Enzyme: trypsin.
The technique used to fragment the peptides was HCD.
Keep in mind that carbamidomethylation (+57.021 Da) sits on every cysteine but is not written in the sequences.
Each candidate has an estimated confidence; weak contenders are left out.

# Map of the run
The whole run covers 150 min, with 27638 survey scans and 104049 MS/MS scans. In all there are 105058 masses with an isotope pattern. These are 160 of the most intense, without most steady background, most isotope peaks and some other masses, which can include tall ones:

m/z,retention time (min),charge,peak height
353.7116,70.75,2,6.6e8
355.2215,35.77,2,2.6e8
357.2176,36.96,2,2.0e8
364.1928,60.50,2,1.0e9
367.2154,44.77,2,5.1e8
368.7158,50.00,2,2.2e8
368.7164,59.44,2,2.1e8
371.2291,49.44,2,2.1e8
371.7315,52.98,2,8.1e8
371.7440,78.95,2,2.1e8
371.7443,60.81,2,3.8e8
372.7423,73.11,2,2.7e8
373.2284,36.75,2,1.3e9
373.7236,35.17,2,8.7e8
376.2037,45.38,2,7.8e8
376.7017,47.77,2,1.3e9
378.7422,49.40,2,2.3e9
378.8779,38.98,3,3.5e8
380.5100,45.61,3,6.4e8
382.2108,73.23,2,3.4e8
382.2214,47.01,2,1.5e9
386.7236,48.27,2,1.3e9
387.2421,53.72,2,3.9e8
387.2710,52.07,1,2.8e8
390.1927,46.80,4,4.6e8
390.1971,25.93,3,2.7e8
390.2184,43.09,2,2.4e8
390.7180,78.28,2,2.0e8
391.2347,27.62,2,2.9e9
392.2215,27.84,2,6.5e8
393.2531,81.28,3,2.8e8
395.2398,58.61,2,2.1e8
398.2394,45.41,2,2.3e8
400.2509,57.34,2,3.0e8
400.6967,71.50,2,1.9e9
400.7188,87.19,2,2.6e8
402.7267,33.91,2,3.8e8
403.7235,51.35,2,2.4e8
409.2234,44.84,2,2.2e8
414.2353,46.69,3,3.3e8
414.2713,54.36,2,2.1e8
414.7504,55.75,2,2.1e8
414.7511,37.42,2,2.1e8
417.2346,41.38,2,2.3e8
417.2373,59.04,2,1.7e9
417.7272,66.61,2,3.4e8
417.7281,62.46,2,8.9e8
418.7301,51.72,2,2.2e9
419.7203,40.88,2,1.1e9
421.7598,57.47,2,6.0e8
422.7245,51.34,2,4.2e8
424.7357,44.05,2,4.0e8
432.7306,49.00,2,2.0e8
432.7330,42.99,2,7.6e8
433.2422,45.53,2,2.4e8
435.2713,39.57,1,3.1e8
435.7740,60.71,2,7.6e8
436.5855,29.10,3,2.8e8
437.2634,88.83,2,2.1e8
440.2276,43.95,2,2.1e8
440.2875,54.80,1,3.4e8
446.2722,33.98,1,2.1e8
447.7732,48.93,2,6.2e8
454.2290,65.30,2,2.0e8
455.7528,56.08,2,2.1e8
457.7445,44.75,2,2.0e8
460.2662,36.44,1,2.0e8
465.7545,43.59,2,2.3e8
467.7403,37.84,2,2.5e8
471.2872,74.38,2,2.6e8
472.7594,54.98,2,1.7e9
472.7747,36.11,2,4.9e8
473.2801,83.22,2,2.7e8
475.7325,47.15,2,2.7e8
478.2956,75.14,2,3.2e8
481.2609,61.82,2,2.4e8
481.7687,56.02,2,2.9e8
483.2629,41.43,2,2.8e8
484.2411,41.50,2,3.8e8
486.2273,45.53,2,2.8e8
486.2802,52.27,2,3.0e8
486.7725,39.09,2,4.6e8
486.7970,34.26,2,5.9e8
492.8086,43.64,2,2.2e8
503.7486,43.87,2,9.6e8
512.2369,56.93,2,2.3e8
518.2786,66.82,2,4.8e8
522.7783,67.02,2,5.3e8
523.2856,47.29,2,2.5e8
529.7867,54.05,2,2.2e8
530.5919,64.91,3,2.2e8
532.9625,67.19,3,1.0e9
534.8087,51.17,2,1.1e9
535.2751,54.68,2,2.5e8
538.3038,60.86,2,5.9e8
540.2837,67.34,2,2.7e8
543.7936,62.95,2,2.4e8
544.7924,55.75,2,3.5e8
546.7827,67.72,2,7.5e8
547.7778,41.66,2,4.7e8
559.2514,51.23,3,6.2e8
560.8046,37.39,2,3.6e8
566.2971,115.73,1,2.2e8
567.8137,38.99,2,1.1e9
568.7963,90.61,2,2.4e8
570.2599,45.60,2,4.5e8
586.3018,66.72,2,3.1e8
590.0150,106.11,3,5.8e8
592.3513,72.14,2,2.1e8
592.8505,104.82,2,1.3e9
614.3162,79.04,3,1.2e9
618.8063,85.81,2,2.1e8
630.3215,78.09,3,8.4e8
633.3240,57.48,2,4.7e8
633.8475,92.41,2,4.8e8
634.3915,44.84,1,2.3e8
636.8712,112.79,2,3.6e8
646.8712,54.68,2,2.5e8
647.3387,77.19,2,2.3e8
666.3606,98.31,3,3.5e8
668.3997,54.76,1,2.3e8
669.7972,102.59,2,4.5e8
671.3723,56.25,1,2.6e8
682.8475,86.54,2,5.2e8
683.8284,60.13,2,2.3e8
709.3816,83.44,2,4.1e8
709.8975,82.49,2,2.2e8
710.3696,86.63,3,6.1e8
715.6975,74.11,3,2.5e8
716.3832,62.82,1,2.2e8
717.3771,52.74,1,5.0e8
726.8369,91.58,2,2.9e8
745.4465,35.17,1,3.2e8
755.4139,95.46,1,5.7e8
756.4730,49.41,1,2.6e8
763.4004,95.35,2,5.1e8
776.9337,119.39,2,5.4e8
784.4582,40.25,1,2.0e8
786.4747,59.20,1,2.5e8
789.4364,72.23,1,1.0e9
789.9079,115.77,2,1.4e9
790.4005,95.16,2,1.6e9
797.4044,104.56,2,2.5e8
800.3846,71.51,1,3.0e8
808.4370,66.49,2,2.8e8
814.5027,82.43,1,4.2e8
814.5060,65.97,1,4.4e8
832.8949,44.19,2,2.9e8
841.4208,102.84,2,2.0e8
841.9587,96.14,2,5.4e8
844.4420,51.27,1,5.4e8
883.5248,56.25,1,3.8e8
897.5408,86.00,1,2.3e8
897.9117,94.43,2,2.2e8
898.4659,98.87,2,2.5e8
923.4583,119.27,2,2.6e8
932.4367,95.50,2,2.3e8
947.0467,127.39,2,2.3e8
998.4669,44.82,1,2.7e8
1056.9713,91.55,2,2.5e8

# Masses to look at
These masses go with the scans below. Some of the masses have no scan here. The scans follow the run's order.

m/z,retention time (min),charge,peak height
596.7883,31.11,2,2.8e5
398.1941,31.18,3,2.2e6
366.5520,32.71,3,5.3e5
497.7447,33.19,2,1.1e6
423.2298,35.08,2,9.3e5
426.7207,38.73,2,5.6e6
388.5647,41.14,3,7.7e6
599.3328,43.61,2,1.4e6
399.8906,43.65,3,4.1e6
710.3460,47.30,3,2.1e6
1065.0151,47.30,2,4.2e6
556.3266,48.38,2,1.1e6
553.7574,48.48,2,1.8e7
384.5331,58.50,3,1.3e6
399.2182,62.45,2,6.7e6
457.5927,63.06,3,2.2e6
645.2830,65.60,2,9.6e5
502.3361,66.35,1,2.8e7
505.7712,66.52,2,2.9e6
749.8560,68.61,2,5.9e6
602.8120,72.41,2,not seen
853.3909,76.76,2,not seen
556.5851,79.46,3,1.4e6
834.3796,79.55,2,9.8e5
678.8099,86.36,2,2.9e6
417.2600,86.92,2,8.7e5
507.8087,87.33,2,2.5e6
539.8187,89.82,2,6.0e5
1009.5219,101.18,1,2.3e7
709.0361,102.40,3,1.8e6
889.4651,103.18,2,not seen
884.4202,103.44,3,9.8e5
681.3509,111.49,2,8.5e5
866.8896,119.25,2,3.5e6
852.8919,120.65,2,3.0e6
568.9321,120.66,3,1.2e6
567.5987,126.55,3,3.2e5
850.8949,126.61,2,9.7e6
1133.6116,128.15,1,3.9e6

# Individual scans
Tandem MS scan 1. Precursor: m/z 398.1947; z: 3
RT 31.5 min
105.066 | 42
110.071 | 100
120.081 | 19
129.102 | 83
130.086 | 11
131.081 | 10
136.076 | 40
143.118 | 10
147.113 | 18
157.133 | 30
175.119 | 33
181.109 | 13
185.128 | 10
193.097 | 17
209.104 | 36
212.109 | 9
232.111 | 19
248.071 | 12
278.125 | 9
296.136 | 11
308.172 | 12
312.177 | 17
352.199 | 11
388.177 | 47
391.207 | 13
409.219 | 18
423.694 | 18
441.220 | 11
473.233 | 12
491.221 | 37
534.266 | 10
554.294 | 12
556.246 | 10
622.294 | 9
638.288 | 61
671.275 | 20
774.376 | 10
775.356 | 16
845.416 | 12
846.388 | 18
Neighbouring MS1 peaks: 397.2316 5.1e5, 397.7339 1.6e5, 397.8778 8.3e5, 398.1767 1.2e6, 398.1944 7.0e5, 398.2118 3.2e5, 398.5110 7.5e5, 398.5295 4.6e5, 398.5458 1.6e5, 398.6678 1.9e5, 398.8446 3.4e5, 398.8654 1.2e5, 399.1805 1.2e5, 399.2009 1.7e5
Match: HASILDDEHR
Confidence in the match: firm, 99%
Marked peaks: 110.071 is imm(H), 209.104 is b2, 175.119 is y1, 671.275 is y5, 409.219 is b4, 312.177 is y2, 391.207 is b4-H2O, 181.109 is a2, 296.136 is b3, 441.220 is y3, 556.246 is y4, 212.109 is y3-H2O++, 278.125 is b3-H2O

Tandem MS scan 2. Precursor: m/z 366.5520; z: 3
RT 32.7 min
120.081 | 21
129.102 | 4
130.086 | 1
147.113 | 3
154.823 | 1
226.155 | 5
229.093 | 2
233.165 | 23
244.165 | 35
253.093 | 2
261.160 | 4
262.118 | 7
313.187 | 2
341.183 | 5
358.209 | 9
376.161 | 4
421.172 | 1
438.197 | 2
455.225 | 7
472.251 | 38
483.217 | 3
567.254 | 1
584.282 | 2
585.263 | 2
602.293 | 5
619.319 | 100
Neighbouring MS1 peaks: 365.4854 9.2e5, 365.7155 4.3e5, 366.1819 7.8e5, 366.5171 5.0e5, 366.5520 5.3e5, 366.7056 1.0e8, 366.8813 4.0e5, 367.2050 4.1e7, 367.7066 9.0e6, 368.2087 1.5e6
Match: not identified

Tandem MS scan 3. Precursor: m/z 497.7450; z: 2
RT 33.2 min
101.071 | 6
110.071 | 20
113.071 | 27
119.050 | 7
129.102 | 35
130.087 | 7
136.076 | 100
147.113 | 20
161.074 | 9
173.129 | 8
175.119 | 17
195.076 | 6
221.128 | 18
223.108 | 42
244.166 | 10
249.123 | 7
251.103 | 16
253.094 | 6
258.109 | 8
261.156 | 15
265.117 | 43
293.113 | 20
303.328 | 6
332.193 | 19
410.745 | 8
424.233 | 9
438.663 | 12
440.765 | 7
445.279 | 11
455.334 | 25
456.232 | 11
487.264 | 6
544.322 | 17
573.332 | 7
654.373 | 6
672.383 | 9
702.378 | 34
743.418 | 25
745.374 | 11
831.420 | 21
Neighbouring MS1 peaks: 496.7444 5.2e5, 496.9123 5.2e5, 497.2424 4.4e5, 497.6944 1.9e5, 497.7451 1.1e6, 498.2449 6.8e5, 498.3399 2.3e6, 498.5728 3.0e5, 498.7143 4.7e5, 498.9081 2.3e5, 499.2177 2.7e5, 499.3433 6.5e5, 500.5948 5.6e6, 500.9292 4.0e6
Match: YEEQIANK
Confidence in the match: firm, 99%
Marked peaks: 136.076 is imm(Y), 265.117 is a2, 129.102 is y1-H2O, 702.378 is y6, 831.420 is y7, 147.113 is y1, 293.113 is b2, 332.193 is y3, 261.156 is y2, 445.279 is y4, 258.109 is int. EQ, 130.087 is y1-NH3, 573.332 is y5, 101.071 is imm(Q)

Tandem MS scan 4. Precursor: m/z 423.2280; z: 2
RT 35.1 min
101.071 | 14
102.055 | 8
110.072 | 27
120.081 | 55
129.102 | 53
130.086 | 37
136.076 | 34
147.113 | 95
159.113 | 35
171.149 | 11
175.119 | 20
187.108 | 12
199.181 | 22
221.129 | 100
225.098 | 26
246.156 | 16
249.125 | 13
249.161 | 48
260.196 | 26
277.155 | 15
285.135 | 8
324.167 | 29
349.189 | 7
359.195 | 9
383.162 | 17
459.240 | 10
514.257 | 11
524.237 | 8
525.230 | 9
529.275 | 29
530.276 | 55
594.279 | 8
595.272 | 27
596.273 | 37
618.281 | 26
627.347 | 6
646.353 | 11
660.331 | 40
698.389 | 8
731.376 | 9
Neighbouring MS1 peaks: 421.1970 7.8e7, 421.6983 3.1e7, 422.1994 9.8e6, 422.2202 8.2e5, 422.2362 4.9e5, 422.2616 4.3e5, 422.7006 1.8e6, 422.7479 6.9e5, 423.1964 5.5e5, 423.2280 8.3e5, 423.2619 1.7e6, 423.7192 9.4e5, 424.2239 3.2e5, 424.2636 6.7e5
Match: IYHIDGK
Confidence in the match: good, 90%
Marked peaks: 147.113 is y1, 129.102 is y1-H2O, 249.161 is a2, 130.086 is y1-NH3, 136.076 is imm(Y), 110.072 is imm(H), 277.155 is b2, 187.108 is y2-NH3

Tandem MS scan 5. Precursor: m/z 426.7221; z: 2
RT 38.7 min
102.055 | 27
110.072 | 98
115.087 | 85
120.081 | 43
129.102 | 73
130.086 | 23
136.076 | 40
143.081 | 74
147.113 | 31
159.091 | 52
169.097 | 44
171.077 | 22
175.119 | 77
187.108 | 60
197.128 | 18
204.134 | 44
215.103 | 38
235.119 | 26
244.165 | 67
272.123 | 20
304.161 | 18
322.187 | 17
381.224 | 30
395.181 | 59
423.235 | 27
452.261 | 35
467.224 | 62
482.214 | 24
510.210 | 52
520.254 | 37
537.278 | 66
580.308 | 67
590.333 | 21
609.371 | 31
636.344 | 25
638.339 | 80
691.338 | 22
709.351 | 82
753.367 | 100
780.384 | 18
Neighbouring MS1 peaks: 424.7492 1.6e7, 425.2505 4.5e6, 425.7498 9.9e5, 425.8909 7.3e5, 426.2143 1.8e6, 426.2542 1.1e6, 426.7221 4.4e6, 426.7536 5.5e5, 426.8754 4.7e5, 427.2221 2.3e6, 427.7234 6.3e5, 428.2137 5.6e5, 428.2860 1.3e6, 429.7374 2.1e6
Match: VDWAHPK
Confidence in the match: firm, 99%
Marked peaks: 753.367 is y6, 110.072 is imm(H), 638.339 is y5, 129.102 is y1-H2O, 244.165 is y2, 187.108 is a2, 395.181 is int. WAH, 159.091 is imm(W), 510.210 is int. DWAH, 215.103 is b2, 452.261 is y4, 147.113 is y1, 381.224 is y3, 130.086 is y1-NH3

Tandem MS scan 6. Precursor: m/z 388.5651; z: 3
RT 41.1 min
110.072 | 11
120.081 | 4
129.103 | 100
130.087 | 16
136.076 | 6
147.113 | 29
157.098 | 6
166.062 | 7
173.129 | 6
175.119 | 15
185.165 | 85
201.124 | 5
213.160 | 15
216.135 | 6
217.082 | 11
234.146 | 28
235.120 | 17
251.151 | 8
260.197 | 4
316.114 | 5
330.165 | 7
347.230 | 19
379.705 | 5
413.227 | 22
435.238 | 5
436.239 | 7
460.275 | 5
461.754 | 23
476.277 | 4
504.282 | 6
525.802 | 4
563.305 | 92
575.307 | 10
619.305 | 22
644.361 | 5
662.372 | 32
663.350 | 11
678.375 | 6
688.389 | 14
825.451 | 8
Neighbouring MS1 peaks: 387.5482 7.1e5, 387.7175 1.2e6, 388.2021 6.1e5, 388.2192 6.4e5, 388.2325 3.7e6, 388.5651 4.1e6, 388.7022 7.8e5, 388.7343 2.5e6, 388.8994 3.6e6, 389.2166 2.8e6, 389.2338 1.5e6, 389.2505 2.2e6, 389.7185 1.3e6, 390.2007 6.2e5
Match: IKPHIDEALK
Confidence in the match: firm, 99%
Marked peaks: 129.103 is y1-H2O, 147.113 is y1, 461.754 is y8++, 413.227 is y7++, 130.087 is y1-NH3, 688.389 is y6, 110.072 is imm(H), 575.307 is y5, 825.451 is y7, 460.275 is y4, 316.114 is int. DEA, 525.802 is y9++, 260.197 is y2

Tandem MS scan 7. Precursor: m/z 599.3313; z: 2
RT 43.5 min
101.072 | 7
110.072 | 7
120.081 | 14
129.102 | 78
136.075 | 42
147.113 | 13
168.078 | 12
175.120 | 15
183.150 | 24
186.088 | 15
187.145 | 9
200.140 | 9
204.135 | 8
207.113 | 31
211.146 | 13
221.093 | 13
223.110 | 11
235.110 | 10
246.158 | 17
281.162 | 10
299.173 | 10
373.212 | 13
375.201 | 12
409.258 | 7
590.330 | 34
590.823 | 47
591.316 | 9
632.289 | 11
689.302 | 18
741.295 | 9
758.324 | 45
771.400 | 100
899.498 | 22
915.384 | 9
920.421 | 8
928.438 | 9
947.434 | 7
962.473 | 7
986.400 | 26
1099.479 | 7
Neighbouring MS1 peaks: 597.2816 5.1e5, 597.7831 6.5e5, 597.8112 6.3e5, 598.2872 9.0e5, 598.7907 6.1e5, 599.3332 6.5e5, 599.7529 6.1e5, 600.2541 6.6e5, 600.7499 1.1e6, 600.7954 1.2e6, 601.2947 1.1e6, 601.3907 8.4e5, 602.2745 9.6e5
Match: QGIKPALDEAR
Confidence in the match: firm, 99%
Marked peaks: 771.400 is y7, 590.823 is prec-NH3++, 590.330 is prec-H2O++, 899.498 is y8, 246.158 is y2, 186.088 is b2, 175.120 is y1, 375.201 is y3, 168.078 is b2-H2O, 299.173 is b3, 281.162 is b3-H2O, 101.072 is a1, 409.258 is b4-H2O

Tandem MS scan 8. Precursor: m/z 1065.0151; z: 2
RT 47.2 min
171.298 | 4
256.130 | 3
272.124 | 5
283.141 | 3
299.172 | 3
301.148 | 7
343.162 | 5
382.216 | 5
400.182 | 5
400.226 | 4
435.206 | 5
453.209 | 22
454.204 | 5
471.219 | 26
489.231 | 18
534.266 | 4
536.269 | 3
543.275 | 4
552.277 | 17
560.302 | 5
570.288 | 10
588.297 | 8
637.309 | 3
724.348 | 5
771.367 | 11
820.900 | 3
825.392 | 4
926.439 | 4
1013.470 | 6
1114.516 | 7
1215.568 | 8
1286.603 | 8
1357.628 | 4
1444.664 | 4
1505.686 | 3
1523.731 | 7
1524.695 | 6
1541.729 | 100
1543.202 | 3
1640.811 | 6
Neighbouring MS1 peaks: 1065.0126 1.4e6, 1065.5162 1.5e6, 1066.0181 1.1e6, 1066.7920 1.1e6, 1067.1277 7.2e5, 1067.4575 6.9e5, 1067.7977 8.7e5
Match: STTAGAVPSAATTSTTSTTSNSK
Confidence in the match: firm, 99%
Marked peaks: 1541.729 is y16, 471.219 is b6-H2O, 489.231 is b6, 771.367 is y16++, 570.288 is b7-H2O, 1215.568 is y12, 588.297 is b7, 1286.603 is y13, 1523.731 is y16-H2O, 1114.516 is y11, 301.148 is int. TAGA, 1524.695 is y16-NH3, 1013.470 is y10, 1640.811 is y17, 724.348 is y7, 272.124 is b3-H2O, 400.182 is b5-H2O, 560.302 is a7, 343.162 is b4-H2O, 1444.664 is y15, 825.392 is y8, 926.439 is y9, 1357.628 is y14, 299.172 is int. AGAV, 637.309 is y6, 820.900 is y17++, 536.269 is y5, 256.130 is int. PSA

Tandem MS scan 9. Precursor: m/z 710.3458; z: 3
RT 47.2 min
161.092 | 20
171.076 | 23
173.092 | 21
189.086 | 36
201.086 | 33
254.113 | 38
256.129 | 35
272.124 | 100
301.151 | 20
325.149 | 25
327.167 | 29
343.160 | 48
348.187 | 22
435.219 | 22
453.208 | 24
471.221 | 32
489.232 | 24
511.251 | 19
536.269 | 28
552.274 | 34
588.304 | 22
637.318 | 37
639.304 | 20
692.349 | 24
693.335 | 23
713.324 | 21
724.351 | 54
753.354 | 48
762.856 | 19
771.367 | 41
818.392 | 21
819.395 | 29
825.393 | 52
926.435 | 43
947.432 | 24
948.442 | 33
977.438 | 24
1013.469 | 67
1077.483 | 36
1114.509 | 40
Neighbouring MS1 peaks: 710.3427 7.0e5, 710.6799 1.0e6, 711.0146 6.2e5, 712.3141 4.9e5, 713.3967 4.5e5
The same neutral mass as scan 8, in a different charge state and at about the same time. Recurring here: that scan's y5, y6, y7, y8, y9, y10, y11 and y16++.
Match: STTAGAVPSAATTSTTSTTSNSK
Confidence in the match: firm, 99%
Marked peaks: 272.124 is b3-H2O, 1013.469 is y10, 724.351 is y7, 825.393 is y8, 343.160 is b4-H2O, 926.435 is y9, 771.367 is y16++, 1114.509 is y11, 637.318 is y6, 189.086 is b2, 256.129 is int. PSA, 471.221 is b6-H2O, 327.167 is int. PSAA, 536.269 is y5, 489.232 is b6, 171.076 is b2-H2O, 588.304 is b7, 435.219 is y4, 348.187 is y3, 173.092 is int. TA, 161.092 is a2, 301.151 is int. TAGA, 762.856 is y16-NH3++

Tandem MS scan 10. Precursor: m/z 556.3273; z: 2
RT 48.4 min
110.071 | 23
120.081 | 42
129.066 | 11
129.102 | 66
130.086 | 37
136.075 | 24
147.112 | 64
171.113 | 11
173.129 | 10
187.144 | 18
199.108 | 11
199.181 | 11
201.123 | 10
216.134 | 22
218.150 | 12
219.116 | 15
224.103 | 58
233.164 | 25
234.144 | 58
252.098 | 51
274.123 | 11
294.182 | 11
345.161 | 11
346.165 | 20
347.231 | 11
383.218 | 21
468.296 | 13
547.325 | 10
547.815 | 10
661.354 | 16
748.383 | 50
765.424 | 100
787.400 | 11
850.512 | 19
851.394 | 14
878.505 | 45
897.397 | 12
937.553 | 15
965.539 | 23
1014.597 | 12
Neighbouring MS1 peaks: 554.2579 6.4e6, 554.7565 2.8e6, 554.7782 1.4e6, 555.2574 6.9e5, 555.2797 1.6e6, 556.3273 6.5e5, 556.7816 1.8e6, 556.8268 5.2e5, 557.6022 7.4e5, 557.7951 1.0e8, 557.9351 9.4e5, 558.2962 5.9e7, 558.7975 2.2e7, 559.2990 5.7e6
Match: PTLRPAEISK
Confidence in the match: firm, 99%
Marked peaks: 765.424 is b7, 129.102 is y1-H2O, 147.112 is y1, 234.144 is y2, 878.505 is b8, 130.086 is y1-NH3, 965.539 is b9, 216.134 is y2-H2O, 383.218 is b7++, 850.512 is a8, 937.553 is a9, 468.296 is b4, 1014.597 is y9, 171.113 is a2, 199.108 is b2, 347.231 is y3, 294.182 is b3-H2O, 201.123 is int. IS, 547.325 is prec-H2O++, 547.815 is prec-NH3++, 173.129 is int. IS-CO

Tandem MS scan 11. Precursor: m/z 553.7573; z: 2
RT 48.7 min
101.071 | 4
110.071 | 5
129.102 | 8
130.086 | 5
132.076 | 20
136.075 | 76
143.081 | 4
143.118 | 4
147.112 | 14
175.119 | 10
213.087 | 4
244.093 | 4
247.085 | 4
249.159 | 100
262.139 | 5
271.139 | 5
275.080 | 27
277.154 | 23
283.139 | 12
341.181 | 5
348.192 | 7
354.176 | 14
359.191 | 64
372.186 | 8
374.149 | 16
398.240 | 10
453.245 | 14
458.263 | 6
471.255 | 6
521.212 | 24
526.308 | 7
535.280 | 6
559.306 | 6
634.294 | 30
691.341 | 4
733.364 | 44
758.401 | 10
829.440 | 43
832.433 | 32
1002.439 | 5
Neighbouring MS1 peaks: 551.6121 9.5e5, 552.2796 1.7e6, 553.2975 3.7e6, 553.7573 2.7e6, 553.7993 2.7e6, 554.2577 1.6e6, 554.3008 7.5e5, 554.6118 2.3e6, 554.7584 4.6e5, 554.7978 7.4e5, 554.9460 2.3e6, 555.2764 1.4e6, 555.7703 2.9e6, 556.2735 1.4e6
Match: NCVVLGCER
Confidence in the match: firm, 99%
Marked peaks: 733.364 is y6, 832.433 is y7, 634.294 is y5, 275.080 is b2, 521.212 is y4, 374.149 is b3, 175.119 is y1, 247.085 is a2
Likely co-fragmented peptide: YIAAQTVPDK (2+, m/z 553.30): 147.112 is y1, 262.139 is y2, 277.154 is b2, 348.192 is b3, 359.191 is y3, 458.263 is y4, 559.306 is y5, 758.401 is y7, 829.440 is y8

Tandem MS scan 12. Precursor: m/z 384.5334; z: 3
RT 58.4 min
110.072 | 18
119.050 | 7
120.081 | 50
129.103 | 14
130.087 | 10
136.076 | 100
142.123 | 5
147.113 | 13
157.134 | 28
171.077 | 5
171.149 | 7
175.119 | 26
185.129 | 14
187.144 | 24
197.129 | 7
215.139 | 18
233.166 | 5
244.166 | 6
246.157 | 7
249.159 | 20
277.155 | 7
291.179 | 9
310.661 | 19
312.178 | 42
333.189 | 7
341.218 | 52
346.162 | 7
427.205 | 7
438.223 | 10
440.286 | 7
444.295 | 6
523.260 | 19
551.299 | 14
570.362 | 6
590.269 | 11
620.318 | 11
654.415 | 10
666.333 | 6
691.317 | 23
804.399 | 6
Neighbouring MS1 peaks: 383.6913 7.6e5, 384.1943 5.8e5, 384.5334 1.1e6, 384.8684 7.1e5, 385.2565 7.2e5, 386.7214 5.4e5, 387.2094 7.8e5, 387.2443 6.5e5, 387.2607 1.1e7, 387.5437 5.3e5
Match: YLALTYDHR
Confidence in the match: firm, 99%
Marked peaks: 136.076 is imm(Y), 312.178 is y2, 157.134 is int. LA-CO, 175.119 is y1, 187.144 is int. LT-CO, 691.317 is y5, 249.159 is a2, 110.072 is imm(H), 215.139 is int. LT, 185.129 is int. LA, 590.269 is y4, 438.223 is y7++, 197.129 is int. LT-H2O, 346.162 is y5++, 277.155 is b2, 427.205 is y3, 804.399 is y6

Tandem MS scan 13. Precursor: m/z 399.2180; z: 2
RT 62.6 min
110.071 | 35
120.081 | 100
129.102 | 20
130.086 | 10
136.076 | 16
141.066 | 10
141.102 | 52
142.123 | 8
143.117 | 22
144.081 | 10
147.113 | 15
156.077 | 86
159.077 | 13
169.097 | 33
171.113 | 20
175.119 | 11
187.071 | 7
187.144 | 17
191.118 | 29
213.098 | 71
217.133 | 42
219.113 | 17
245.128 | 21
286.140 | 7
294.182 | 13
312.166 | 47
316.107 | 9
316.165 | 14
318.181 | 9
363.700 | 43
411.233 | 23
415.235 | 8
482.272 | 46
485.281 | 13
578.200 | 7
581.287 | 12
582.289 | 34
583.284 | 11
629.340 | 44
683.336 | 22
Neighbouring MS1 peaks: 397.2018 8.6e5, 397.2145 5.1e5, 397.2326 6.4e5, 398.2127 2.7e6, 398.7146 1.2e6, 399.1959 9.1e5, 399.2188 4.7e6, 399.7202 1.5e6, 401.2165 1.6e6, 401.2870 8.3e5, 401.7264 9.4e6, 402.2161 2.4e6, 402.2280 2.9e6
Match: APFAVVGH
Confidence in the match: firm, 99%
Marked peaks: 120.081 is imm(F), 156.077 is y1, 213.098 is y2, 141.102 is a2, 312.166 is y3, 482.272 is y5, 629.340 is y6, 363.700 is y7++, 217.133 is int. PF-CO, 110.071 is imm(H), 169.097 is b2, 191.118 is int. FA-CO, 411.233 is y4, 143.117 is int. AV-CO, 245.128 is int. PF, 171.113 is int. AV, 219.113 is int. FA, 316.165 is b3, 318.181 is int. FAV, 415.235 is int. PFAV

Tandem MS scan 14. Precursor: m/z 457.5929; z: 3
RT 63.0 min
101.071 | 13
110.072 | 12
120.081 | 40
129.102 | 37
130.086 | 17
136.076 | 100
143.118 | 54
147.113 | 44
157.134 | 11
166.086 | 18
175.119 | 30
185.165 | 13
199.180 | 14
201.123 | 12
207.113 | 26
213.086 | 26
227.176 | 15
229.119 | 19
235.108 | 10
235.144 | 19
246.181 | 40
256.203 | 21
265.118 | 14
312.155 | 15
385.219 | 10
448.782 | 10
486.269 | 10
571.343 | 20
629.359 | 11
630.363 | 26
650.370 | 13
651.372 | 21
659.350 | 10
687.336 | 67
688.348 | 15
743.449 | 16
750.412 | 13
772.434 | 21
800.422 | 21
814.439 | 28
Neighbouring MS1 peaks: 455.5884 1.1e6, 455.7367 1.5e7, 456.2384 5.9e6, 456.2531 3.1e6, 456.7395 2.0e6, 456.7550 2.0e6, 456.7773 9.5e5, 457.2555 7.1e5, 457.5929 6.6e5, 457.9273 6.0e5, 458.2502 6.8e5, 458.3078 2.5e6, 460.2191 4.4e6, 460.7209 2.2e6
Match: RVETSNILPDVK
Confidence in the match: firm, 99%
Marked peaks: 687.336 is b6, 147.113 is y1, 120.081 is b2-NH3++, 246.181 is y2, 129.102 is y1-H2O, 772.434 is a7, 800.422 is b7, 571.343 is y5, 130.086 is y1-NH3, 312.155 is int. PDV, 659.350 is a6, 385.219 is b3, 486.269 is b4

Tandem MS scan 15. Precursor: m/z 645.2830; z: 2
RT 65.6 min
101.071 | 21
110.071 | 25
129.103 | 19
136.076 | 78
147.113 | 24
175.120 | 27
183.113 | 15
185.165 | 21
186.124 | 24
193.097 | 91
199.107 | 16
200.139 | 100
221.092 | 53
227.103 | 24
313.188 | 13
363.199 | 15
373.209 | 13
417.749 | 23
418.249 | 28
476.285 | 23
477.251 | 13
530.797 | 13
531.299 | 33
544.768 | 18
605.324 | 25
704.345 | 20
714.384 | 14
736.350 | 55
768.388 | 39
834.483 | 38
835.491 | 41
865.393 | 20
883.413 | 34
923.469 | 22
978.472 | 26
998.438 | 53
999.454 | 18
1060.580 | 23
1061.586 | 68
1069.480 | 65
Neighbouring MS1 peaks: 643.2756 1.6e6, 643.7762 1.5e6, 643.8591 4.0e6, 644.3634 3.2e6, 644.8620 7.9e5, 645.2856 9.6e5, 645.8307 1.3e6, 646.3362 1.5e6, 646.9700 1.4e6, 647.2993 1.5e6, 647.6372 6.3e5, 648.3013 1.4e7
Match: GYADDYELSTR
Confidence in the match: firm, 99%
Marked peaks: 193.097 is a2, 136.076 is imm(Y), 1069.480 is y9, 998.438 is y8, 221.092 is b2, 768.388 is y6, 883.413 is y7, 175.120 is y1, 605.324 is y5, 476.285 is y4, 865.393 is y7-H2O, 363.199 is y3

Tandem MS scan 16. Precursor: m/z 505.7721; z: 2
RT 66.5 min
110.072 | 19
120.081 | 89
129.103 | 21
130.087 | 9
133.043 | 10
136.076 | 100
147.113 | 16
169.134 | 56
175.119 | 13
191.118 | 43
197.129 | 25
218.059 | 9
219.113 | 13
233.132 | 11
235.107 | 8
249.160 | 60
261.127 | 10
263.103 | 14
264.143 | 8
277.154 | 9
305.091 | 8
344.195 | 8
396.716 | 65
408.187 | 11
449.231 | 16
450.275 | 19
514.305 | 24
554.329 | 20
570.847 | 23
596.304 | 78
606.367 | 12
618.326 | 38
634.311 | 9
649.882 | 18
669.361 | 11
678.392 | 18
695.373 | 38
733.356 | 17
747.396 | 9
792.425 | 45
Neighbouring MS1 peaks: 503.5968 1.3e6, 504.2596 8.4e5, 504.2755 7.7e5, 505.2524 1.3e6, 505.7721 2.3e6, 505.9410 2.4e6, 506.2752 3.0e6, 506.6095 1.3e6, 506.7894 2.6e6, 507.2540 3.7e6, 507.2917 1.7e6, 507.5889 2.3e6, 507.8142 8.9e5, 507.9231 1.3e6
Match: FAPVFNTSK
Confidence in the match: firm, 99%
Marked peaks: 120.081 is imm(F), 596.304 is y5, 396.716 is y7++, 169.134 is int. PV-CO, 792.425 is y7, 191.118 is a2, 695.373 is y6, 197.129 is int. PV, 129.103 is y1-H2O, 449.231 is y4, 147.113 is y1, 219.113 is b2, 130.087 is y1-NH3, 344.195 is int. PVF

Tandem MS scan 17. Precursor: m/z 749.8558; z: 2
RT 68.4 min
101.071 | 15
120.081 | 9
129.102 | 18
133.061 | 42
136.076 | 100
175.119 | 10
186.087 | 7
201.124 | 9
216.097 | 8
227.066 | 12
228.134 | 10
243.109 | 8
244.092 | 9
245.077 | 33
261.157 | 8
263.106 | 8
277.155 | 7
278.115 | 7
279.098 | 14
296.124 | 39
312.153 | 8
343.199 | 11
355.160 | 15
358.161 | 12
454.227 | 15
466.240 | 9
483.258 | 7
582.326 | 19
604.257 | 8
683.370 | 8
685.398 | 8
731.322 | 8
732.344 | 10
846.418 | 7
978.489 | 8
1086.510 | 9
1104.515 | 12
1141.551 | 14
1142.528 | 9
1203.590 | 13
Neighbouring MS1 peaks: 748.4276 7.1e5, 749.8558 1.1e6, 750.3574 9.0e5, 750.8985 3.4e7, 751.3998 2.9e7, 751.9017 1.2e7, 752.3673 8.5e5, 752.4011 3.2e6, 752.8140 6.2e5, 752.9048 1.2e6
Match: EDLYTKPEQVYN
Confidence in the match: firm, 99%
Marked peaks: 136.076 is imm(Y), 133.061 is y1, 296.124 is y2, 245.077 is b2, 355.160 is int. PEQ, 454.227 is int. PEQV, 101.071 is imm(Q), 279.098 is y2-NH3, 1141.551 is y9, 1203.590 is b10, 1104.515 is b9, 227.066 is b2-H2O, 358.161 is b3, 228.134 is int. QV, 1086.510 is b9-H2O, 978.489 is y8, 604.257 is b5-H2O, 277.155 is int. LY, 483.258 is int. KPEQ, 278.115 is y2-H2O

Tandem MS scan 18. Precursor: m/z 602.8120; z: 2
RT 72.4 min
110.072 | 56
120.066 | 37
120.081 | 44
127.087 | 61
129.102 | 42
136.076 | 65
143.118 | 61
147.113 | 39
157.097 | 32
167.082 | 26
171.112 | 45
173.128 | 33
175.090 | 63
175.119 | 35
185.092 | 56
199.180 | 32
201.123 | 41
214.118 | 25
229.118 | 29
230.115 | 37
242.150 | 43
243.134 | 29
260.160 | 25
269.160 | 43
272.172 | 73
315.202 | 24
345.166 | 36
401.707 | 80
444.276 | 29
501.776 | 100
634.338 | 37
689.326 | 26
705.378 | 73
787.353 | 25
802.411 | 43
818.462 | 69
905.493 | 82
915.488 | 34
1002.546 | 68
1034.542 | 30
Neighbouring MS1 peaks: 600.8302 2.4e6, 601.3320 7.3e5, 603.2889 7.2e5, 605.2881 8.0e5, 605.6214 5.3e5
Match: AMPSIATDSALK
Confidence in the match: firm, 99%
Marked peaks: 501.776 is y10++, 905.493 is y9, 705.378 is y7, 818.462 is y8, 1002.546 is y10, 175.090 is a2, 129.102 is y1-H2O, 147.113 is y1, 634.338 is y6

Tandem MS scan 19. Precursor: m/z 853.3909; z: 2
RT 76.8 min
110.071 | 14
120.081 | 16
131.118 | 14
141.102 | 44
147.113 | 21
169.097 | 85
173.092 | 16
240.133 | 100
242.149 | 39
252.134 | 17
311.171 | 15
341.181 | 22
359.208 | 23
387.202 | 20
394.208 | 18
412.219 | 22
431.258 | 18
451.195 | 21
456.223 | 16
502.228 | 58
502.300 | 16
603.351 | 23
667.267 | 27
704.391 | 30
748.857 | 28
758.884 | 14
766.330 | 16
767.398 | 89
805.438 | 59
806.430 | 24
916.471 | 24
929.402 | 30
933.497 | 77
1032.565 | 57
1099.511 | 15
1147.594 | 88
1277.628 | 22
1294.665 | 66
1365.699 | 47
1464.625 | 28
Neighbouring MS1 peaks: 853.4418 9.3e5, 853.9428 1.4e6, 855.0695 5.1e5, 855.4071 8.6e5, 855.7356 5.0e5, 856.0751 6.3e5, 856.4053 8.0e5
Match: IQSYDGLYVTDGCSK
Confidence in the match: firm, 99%
Marked peaks: 242.149 is b2, 929.402 is y8, 1464.625 is y13, 667.267 is y6, 451.195 is y4, 147.113 is y1, 766.330 is y7, 1099.511 is y10, 311.171 is b3-H2O

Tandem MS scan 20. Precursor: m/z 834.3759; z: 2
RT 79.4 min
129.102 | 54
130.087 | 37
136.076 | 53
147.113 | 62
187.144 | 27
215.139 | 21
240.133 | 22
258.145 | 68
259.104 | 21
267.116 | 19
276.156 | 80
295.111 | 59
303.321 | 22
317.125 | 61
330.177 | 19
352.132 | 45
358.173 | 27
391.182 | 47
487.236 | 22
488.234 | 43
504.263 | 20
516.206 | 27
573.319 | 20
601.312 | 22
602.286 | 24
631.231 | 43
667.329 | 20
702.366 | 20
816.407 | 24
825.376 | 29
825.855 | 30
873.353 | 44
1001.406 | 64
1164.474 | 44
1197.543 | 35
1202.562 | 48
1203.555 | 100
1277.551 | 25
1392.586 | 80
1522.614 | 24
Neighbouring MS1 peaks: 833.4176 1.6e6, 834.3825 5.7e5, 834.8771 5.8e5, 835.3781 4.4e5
Match: RDEDDLEQYLDEK
Confidence in the match: firm, 99%
Marked peaks: 1392.586 is b11, 276.156 is y2, 258.145 is y2-H2O, 1001.406 is b8, 147.113 is y1, 129.102 is y1-H2O, 136.076 is imm(Y), 391.182 is y3, 873.353 is b7, 1164.474 is b9, 631.231 is b5, 130.087 is y1-NH3, 825.855 is prec-NH3++, 825.376 is prec-H2O++, 516.206 is b4, 1277.551 is b10, 487.236 is y4-NH3, 504.263 is y4, 667.329 is y5

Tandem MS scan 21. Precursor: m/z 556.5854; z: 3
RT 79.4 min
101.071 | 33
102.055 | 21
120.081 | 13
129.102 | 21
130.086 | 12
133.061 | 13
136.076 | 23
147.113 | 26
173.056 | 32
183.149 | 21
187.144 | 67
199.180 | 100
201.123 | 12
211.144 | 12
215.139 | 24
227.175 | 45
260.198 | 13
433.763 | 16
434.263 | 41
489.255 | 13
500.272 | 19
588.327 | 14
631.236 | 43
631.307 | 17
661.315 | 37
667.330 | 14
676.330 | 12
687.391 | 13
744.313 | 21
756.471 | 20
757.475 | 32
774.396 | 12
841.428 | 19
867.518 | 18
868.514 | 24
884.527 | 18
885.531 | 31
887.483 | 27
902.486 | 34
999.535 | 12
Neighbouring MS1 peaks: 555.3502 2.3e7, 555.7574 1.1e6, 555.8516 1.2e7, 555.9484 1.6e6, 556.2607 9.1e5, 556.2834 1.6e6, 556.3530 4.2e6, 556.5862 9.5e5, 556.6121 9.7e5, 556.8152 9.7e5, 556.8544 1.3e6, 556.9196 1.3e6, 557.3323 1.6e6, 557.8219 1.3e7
Same neutral mass as scan 20, in a different charge state and at about the same time. Shared peaks include that scan's b5, y1 and y5.
Match: RDEDDLEQYLDEK
Confidence in the match: good, 90%
Marked peaks: 631.236 is b5, 101.071 is imm(Q), 147.113 is y1, 136.076 is imm(Y), 744.313 is b6, 129.102 is y1-H2O, 102.055 is imm(E), 667.330 is y5, 130.086 is y1-NH3

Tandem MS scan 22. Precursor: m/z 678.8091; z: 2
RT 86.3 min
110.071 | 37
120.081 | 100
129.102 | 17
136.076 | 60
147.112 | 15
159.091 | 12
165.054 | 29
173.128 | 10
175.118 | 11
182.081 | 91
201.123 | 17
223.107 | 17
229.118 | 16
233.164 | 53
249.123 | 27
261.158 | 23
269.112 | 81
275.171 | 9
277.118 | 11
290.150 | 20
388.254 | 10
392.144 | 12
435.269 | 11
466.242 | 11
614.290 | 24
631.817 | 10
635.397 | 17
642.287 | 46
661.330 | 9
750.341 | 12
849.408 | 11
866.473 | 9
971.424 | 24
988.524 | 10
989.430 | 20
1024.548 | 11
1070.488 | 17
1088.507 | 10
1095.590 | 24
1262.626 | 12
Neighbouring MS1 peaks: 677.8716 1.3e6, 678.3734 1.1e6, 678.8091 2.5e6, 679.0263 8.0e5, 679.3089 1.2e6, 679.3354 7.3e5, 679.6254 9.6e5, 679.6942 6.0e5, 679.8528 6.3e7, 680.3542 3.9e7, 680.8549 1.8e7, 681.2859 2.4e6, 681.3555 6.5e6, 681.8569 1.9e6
Match: FEDIHPYSVSY
Confidence in the match: firm, 99%
Marked peaks: 120.081 is imm(F), 182.081 is y1, 269.112 is y2, 136.076 is imm(Y), 642.287 is b5, 110.071 is imm(H), 249.123 is a2, 971.424 is b8-H2O, 614.290 is a5, 989.430 is b8, 201.123 is int. DI-CO, 1070.488 is b9-H2O, 229.118 is int. DI, 392.144 is b3, 277.118 is b2, 1088.507 is b9

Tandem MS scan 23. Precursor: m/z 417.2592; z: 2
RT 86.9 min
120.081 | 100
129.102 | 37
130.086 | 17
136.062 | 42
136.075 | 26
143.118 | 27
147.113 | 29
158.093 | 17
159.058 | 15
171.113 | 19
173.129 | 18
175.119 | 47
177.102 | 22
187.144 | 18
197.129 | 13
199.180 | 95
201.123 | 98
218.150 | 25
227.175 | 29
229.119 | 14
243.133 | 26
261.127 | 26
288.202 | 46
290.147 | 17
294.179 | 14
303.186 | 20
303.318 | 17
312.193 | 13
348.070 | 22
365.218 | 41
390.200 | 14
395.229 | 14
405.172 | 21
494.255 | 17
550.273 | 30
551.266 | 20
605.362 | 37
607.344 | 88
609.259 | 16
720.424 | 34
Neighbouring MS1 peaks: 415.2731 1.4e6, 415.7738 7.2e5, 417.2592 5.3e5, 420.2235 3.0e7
Match: LLLEFAK
Confidence in the match: firm, 99%
Marked peaks: 120.081 is imm(F), 201.123 is y2-NH3, 199.180 is a2, 607.344 is y5, 365.218 is y3, 129.102 is y1-H2O, 720.424 is y6, 147.113 is y1, 227.175 is b2, 243.133 is int. LE, 218.150 is y2, 130.086 is y1-NH3, 494.255 is y4, 390.200 is int. LEF

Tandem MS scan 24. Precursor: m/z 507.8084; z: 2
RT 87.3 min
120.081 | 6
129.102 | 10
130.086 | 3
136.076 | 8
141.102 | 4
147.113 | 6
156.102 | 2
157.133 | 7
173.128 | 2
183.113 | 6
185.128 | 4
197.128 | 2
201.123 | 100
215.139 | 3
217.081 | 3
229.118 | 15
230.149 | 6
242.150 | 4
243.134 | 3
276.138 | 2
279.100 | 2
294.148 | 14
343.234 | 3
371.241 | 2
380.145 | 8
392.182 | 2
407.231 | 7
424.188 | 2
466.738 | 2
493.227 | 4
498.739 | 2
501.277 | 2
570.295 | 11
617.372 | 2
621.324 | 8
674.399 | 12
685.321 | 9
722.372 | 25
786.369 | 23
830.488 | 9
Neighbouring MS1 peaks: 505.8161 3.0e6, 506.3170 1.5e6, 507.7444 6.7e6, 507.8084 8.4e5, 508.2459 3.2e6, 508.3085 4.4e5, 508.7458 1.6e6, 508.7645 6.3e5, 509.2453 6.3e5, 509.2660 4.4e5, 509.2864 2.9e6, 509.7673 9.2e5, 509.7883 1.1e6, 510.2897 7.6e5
Match: ALGVGFVPVR
Confidence in the match: fair, 80%
Also possible: anything else [speculative, 20%]
Marked peaks: 674.399 is y6, 830.488 is y8, 407.231 is y8-NH3++, 157.133 is a2, 120.081 is imm(F), 242.150 is b3, 185.128 is b2, 371.241 is y3, 617.372 is y5

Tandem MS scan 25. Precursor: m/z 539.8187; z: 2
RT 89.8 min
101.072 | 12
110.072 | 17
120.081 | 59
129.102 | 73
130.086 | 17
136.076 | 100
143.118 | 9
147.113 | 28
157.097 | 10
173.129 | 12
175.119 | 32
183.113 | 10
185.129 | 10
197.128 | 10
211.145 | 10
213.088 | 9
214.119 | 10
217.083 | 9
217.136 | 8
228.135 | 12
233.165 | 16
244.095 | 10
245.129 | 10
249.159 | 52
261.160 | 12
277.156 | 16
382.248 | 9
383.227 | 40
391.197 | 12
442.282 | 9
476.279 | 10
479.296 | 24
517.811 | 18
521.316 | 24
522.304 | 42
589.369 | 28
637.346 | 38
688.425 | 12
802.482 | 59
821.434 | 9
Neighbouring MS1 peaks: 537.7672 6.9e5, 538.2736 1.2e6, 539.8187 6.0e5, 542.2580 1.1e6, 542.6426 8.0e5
Match: YINVLSITR
Confidence in the match: firm, 99%
Marked peaks: 136.076 is imm(Y), 802.482 is y7, 249.159 is a2, 175.119 is y1, 589.369 is y5, 277.156 is b2, 391.197 is b3, 688.425 is y6, 476.279 is y4

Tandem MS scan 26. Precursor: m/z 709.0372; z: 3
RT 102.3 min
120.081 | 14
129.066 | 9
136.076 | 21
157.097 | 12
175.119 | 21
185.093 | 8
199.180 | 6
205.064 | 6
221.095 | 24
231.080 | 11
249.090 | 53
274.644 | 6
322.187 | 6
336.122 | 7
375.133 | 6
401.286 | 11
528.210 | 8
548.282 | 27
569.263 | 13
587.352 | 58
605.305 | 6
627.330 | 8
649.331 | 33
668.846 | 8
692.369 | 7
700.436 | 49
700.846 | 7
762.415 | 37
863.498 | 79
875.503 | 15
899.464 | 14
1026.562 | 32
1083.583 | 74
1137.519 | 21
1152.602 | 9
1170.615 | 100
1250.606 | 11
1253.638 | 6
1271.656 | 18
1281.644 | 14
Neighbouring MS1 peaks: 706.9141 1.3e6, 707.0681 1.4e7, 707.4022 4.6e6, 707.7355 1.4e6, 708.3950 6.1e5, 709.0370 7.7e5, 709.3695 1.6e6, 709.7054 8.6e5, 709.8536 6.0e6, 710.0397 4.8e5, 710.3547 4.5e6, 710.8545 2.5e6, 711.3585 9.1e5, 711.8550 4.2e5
Match: LAHLQESNEDLLLTPFER
Confidence in the match: good, 90%
Marked peaks: 762.415 is y6, 649.331 is y5, 548.282 is y4, 1137.519 is b10, 175.119 is y1, 875.503 is y7, 120.081 is imm(F), 569.263 is b10++, 1250.606 is b11, 692.369 is b6, 274.644 is y4++, 322.187 is b3

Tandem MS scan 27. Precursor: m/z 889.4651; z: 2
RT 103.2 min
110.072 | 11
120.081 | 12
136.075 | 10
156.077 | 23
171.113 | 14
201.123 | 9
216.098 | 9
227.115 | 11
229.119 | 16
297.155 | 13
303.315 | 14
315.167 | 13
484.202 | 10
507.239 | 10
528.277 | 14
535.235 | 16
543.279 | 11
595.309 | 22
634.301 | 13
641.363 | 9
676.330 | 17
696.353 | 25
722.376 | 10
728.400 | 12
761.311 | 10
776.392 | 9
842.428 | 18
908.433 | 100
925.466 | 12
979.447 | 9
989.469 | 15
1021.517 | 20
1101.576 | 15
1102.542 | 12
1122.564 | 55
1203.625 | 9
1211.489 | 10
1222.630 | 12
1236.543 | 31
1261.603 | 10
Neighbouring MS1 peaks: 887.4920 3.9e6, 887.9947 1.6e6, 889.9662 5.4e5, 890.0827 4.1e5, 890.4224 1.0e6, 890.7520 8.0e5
Match: IDLTNVTLPDTPTYSK
Confidence in the match: good, 90%
Marked peaks: 908.433 is y8, 1122.564 is y10, 696.353 is y6, 595.309 is y5, 1021.517 is y9, 229.119 is b2, 315.167 is int. TNV, 297.155 is int. TNV-H2O, 136.075 is imm(Y), 201.123 is a2, 1203.625 is y11-H2O

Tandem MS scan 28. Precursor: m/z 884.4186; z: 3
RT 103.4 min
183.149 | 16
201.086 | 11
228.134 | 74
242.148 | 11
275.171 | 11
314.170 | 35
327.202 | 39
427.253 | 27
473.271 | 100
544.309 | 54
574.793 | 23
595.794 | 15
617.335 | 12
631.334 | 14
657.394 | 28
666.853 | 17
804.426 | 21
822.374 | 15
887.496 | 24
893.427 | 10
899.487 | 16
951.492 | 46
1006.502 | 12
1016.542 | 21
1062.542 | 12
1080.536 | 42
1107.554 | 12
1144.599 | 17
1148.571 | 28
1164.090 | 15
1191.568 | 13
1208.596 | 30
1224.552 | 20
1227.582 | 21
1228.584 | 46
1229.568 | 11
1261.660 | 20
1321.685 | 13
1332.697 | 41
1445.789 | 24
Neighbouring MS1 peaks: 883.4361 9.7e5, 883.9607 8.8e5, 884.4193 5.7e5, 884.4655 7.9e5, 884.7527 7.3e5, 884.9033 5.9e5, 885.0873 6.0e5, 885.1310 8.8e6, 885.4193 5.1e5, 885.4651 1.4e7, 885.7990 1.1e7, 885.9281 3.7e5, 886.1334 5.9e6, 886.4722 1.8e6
Match: PLM(+15.99)YDEQSPIHDFYPAEVQLDK
Confidence in the match: tentative, 50%
Also possible: anything else [tentative, 50%]
Marked peaks: 183.149 is a2, 899.487 is y8, 1062.542 is y9

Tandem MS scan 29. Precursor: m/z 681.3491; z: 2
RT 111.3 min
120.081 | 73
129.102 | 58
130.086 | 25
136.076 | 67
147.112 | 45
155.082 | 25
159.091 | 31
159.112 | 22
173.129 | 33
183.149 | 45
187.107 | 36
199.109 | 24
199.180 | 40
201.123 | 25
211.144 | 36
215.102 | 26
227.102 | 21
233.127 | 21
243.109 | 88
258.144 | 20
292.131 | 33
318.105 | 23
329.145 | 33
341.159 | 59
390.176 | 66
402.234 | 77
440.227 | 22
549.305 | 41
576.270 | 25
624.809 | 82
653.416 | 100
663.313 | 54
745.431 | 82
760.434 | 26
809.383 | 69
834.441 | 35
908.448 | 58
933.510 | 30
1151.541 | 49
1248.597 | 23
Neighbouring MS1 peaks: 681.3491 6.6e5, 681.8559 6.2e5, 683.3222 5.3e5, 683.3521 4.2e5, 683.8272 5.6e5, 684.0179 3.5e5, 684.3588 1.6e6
Match: IPGWVMEFPTGK
Confidence in the match: firm, 99%
Marked peaks: 624.809 is y11++, 402.234 is y4, 120.081 is imm(F), 809.383 is y7, 341.159 is int. PGW, 129.102 is y1-H2O, 908.448 is y8, 1151.541 is y10, 147.112 is y1, 183.149 is a2, 549.305 is y5, 211.144 is b2, 187.107 is y2-NH3, 159.091 is imm(W), 155.082 is int. PG, 130.086 is y1-NH3, 576.270 is y10++, 199.109 is int. PT, 1248.597 is y11, 440.227 is int. PGWV

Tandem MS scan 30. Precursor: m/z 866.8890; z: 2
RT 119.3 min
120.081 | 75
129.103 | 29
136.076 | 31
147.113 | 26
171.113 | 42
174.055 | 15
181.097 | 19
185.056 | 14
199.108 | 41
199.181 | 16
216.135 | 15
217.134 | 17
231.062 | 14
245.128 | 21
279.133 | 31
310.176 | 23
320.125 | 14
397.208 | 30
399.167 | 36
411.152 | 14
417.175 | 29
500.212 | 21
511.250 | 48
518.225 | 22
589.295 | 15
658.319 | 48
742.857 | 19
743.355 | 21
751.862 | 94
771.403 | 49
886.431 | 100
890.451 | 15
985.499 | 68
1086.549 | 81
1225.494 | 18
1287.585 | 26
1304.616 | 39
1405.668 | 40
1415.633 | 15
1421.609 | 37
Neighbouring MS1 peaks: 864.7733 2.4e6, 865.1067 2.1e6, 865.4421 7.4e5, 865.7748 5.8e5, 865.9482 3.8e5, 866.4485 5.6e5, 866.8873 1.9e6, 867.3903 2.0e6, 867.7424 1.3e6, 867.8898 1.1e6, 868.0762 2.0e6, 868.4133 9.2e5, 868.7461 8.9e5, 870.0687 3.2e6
Match: DDPTW(+31.99)TVDLFNSYK
Confidence in the match: good, 90%
Marked peaks: 886.431 is y7, 751.862 is y12++, 1086.549 is y9, 120.081 is imm(F), 985.499 is y8, 771.403 is y6, 658.319 is y5, 511.250 is y4, 171.113 is int. PT-CO, 199.108 is int. PT, 1405.668 is y11, 1304.616 is y10, 399.167 is int. PTW(+31.99)-H2O, 136.076 is imm(Y), 397.208 is y3, 129.103 is y1-H2O, 417.175 is int. PTW(+31.99), 1287.585 is y10-NH3, 147.113 is y1, 310.176 is y2, 518.225 is int. PTW(+31.99)T, 743.355 is y12-NH3++, 181.097 is int. PT-H2O, 742.857 is y12-H2O++, 411.152 is b4-H2O, 231.062 is b2, 320.125 is int. TW(+31.99)

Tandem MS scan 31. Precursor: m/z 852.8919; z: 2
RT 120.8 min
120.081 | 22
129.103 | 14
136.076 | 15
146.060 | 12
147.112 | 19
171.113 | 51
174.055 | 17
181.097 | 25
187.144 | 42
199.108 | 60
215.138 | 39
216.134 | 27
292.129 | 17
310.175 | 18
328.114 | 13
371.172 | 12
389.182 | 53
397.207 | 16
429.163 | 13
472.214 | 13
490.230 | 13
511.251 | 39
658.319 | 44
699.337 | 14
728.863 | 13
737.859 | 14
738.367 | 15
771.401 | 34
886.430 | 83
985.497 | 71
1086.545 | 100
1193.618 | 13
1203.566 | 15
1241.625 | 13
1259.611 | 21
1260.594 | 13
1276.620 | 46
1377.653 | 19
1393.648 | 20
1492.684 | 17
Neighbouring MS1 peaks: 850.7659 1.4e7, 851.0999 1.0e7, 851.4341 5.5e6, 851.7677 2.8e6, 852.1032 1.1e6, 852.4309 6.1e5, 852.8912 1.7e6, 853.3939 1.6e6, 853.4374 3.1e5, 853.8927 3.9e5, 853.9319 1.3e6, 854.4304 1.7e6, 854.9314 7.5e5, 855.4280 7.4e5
Compared with scan 30, the neutral mass is about 27.99 Da lighter. The peaks in common include that scan's y2, y3, y4, y5, y6, y7, y8 and y9. Moved by the same mass, divided by the ion's charge: that scan's y10 to 1276.620, y12++ to 737.859.
Match: DDPTW(+3.99)TVDLFNSYK
Confidence in the match: good, 90%
Marked peaks: 1086.545 is y9, 886.430 is y7, 985.497 is y8, 199.108 is int. PT, 389.182 is int. PTW(+3.99), 171.113 is int. PT-CO, 1276.620 is y10, 658.319 is y5, 511.251 is y4, 771.401 is y6, 181.097 is int. PT-H2O, 120.081 is imm(F), 147.112 is y1, 310.175 is y2, 292.129 is int. TW(+3.99), 397.207 is y3, 136.076 is imm(Y), 738.367 is y12++ 13C, 129.103 is y1-H2O, 737.859 is y12++, 728.863 is y12-H2O++, 490.230 is int. PTW(+3.99)T, 429.163 is b4, 328.114 is b3, 371.172 is int. PTW(+3.99)-H2O

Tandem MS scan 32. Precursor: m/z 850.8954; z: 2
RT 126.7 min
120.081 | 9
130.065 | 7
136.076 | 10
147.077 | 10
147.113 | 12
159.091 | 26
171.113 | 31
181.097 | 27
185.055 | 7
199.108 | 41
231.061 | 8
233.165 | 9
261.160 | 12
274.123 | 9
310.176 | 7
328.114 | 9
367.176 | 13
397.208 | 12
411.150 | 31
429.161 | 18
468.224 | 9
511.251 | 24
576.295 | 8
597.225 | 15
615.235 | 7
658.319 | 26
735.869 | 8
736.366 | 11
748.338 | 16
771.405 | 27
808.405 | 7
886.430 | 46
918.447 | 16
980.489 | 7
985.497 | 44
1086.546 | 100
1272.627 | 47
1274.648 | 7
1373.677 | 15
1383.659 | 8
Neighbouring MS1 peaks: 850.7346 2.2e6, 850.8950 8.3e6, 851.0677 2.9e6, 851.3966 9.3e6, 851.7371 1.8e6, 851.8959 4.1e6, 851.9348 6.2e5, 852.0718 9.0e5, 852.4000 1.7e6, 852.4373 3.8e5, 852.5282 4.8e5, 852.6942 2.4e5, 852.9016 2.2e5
Relative to scan 31, the neutral mass is about 3.99 Da lighter. Shared peaks include scan 31's y2, y3, y4, y5, y6, y7, y8 and y9. Shifted by that mass, divided by the ion's charge: that scan's y10 to 1272.627, y12++ to 735.869.
Match: DDPTWTVDLFNSYK
Confidence in the match: firm, 99%
Marked peaks: 1086.546 is y9, 1272.627 is y10, 886.430 is y7, 985.497 is y8, 199.108 is int. PT, 411.150 is b4-H2O, 171.113 is int. PT-CO, 771.405 is y6, 181.097 is int. PT-H2O, 159.091 is imm(W), 658.319 is y5, 511.251 is y4, 429.161 is b4, 1373.677 is y11, 597.225 is b5-H2O, 397.208 is y3, 261.160 is int. LF, 147.113 is y1, 736.366 is y12++ 13C, 136.076 is imm(Y), 120.081 is imm(F), 328.114 is b3, 233.165 is int. LF-CO, 231.061 is b2, 735.869 is y12++, 310.176 is y2, 615.235 is b5

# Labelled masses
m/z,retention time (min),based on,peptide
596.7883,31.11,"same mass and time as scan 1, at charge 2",HASILDDEHR
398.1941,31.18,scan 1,HASILDDEHR
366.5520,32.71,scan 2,unlabelled
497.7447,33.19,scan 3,YEEQIANK
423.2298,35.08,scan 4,IYHIDGK
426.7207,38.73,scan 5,VDWAHPK
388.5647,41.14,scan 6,IKPHIDEALK
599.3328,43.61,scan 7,QGIKPALDEAR
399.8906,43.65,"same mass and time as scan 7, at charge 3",QGIKPALDEAR
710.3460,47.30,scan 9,STTAGAVPSAATTSTTSTTSNSK
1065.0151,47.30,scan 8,STTAGAVPSAATTSTTSTTSNSK
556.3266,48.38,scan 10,PTLRPAEISK
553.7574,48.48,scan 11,NCVVLGCER
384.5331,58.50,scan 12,YLALTYDHR
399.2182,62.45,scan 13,APFAVVGH
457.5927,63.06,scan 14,RVETSNILPDVK
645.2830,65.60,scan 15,GYADDYELSTR
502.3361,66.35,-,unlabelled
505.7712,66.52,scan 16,FAPVFNTSK
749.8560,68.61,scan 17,EDLYTKPEQVYN
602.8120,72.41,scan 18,AMPSIATDSALK
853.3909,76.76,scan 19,IQSYDGLYVTDGCSK
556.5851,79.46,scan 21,RDEDDLEQYLDEK
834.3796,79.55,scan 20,RDEDDLEQYLDEK
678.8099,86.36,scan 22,FEDIHPYSVSY
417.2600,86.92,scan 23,LLLEFAK
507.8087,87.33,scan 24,ALGVGFVPVR (uncertain)
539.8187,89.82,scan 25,YINVLSITR
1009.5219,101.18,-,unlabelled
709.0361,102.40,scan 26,LAHLQESNEDLLLTPFER
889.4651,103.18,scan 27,IDLTNVTLPDTPTYSK
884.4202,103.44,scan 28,PLM(+15.99)YDEQSPIHDFYPAEVQLDK (uncertain)
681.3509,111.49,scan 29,IPGWVMEFPTGK
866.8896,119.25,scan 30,DDPTW(+31.99)TVDLFNSYK
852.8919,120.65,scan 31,DDPTW(+3.99)TVDLFNSYK
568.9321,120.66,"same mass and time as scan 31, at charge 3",DDPTW(+3.99)TVDLFNSYK
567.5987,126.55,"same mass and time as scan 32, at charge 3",DDPTWTVDLFNSYK
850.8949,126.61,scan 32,DDPTWTVDLFNSYK
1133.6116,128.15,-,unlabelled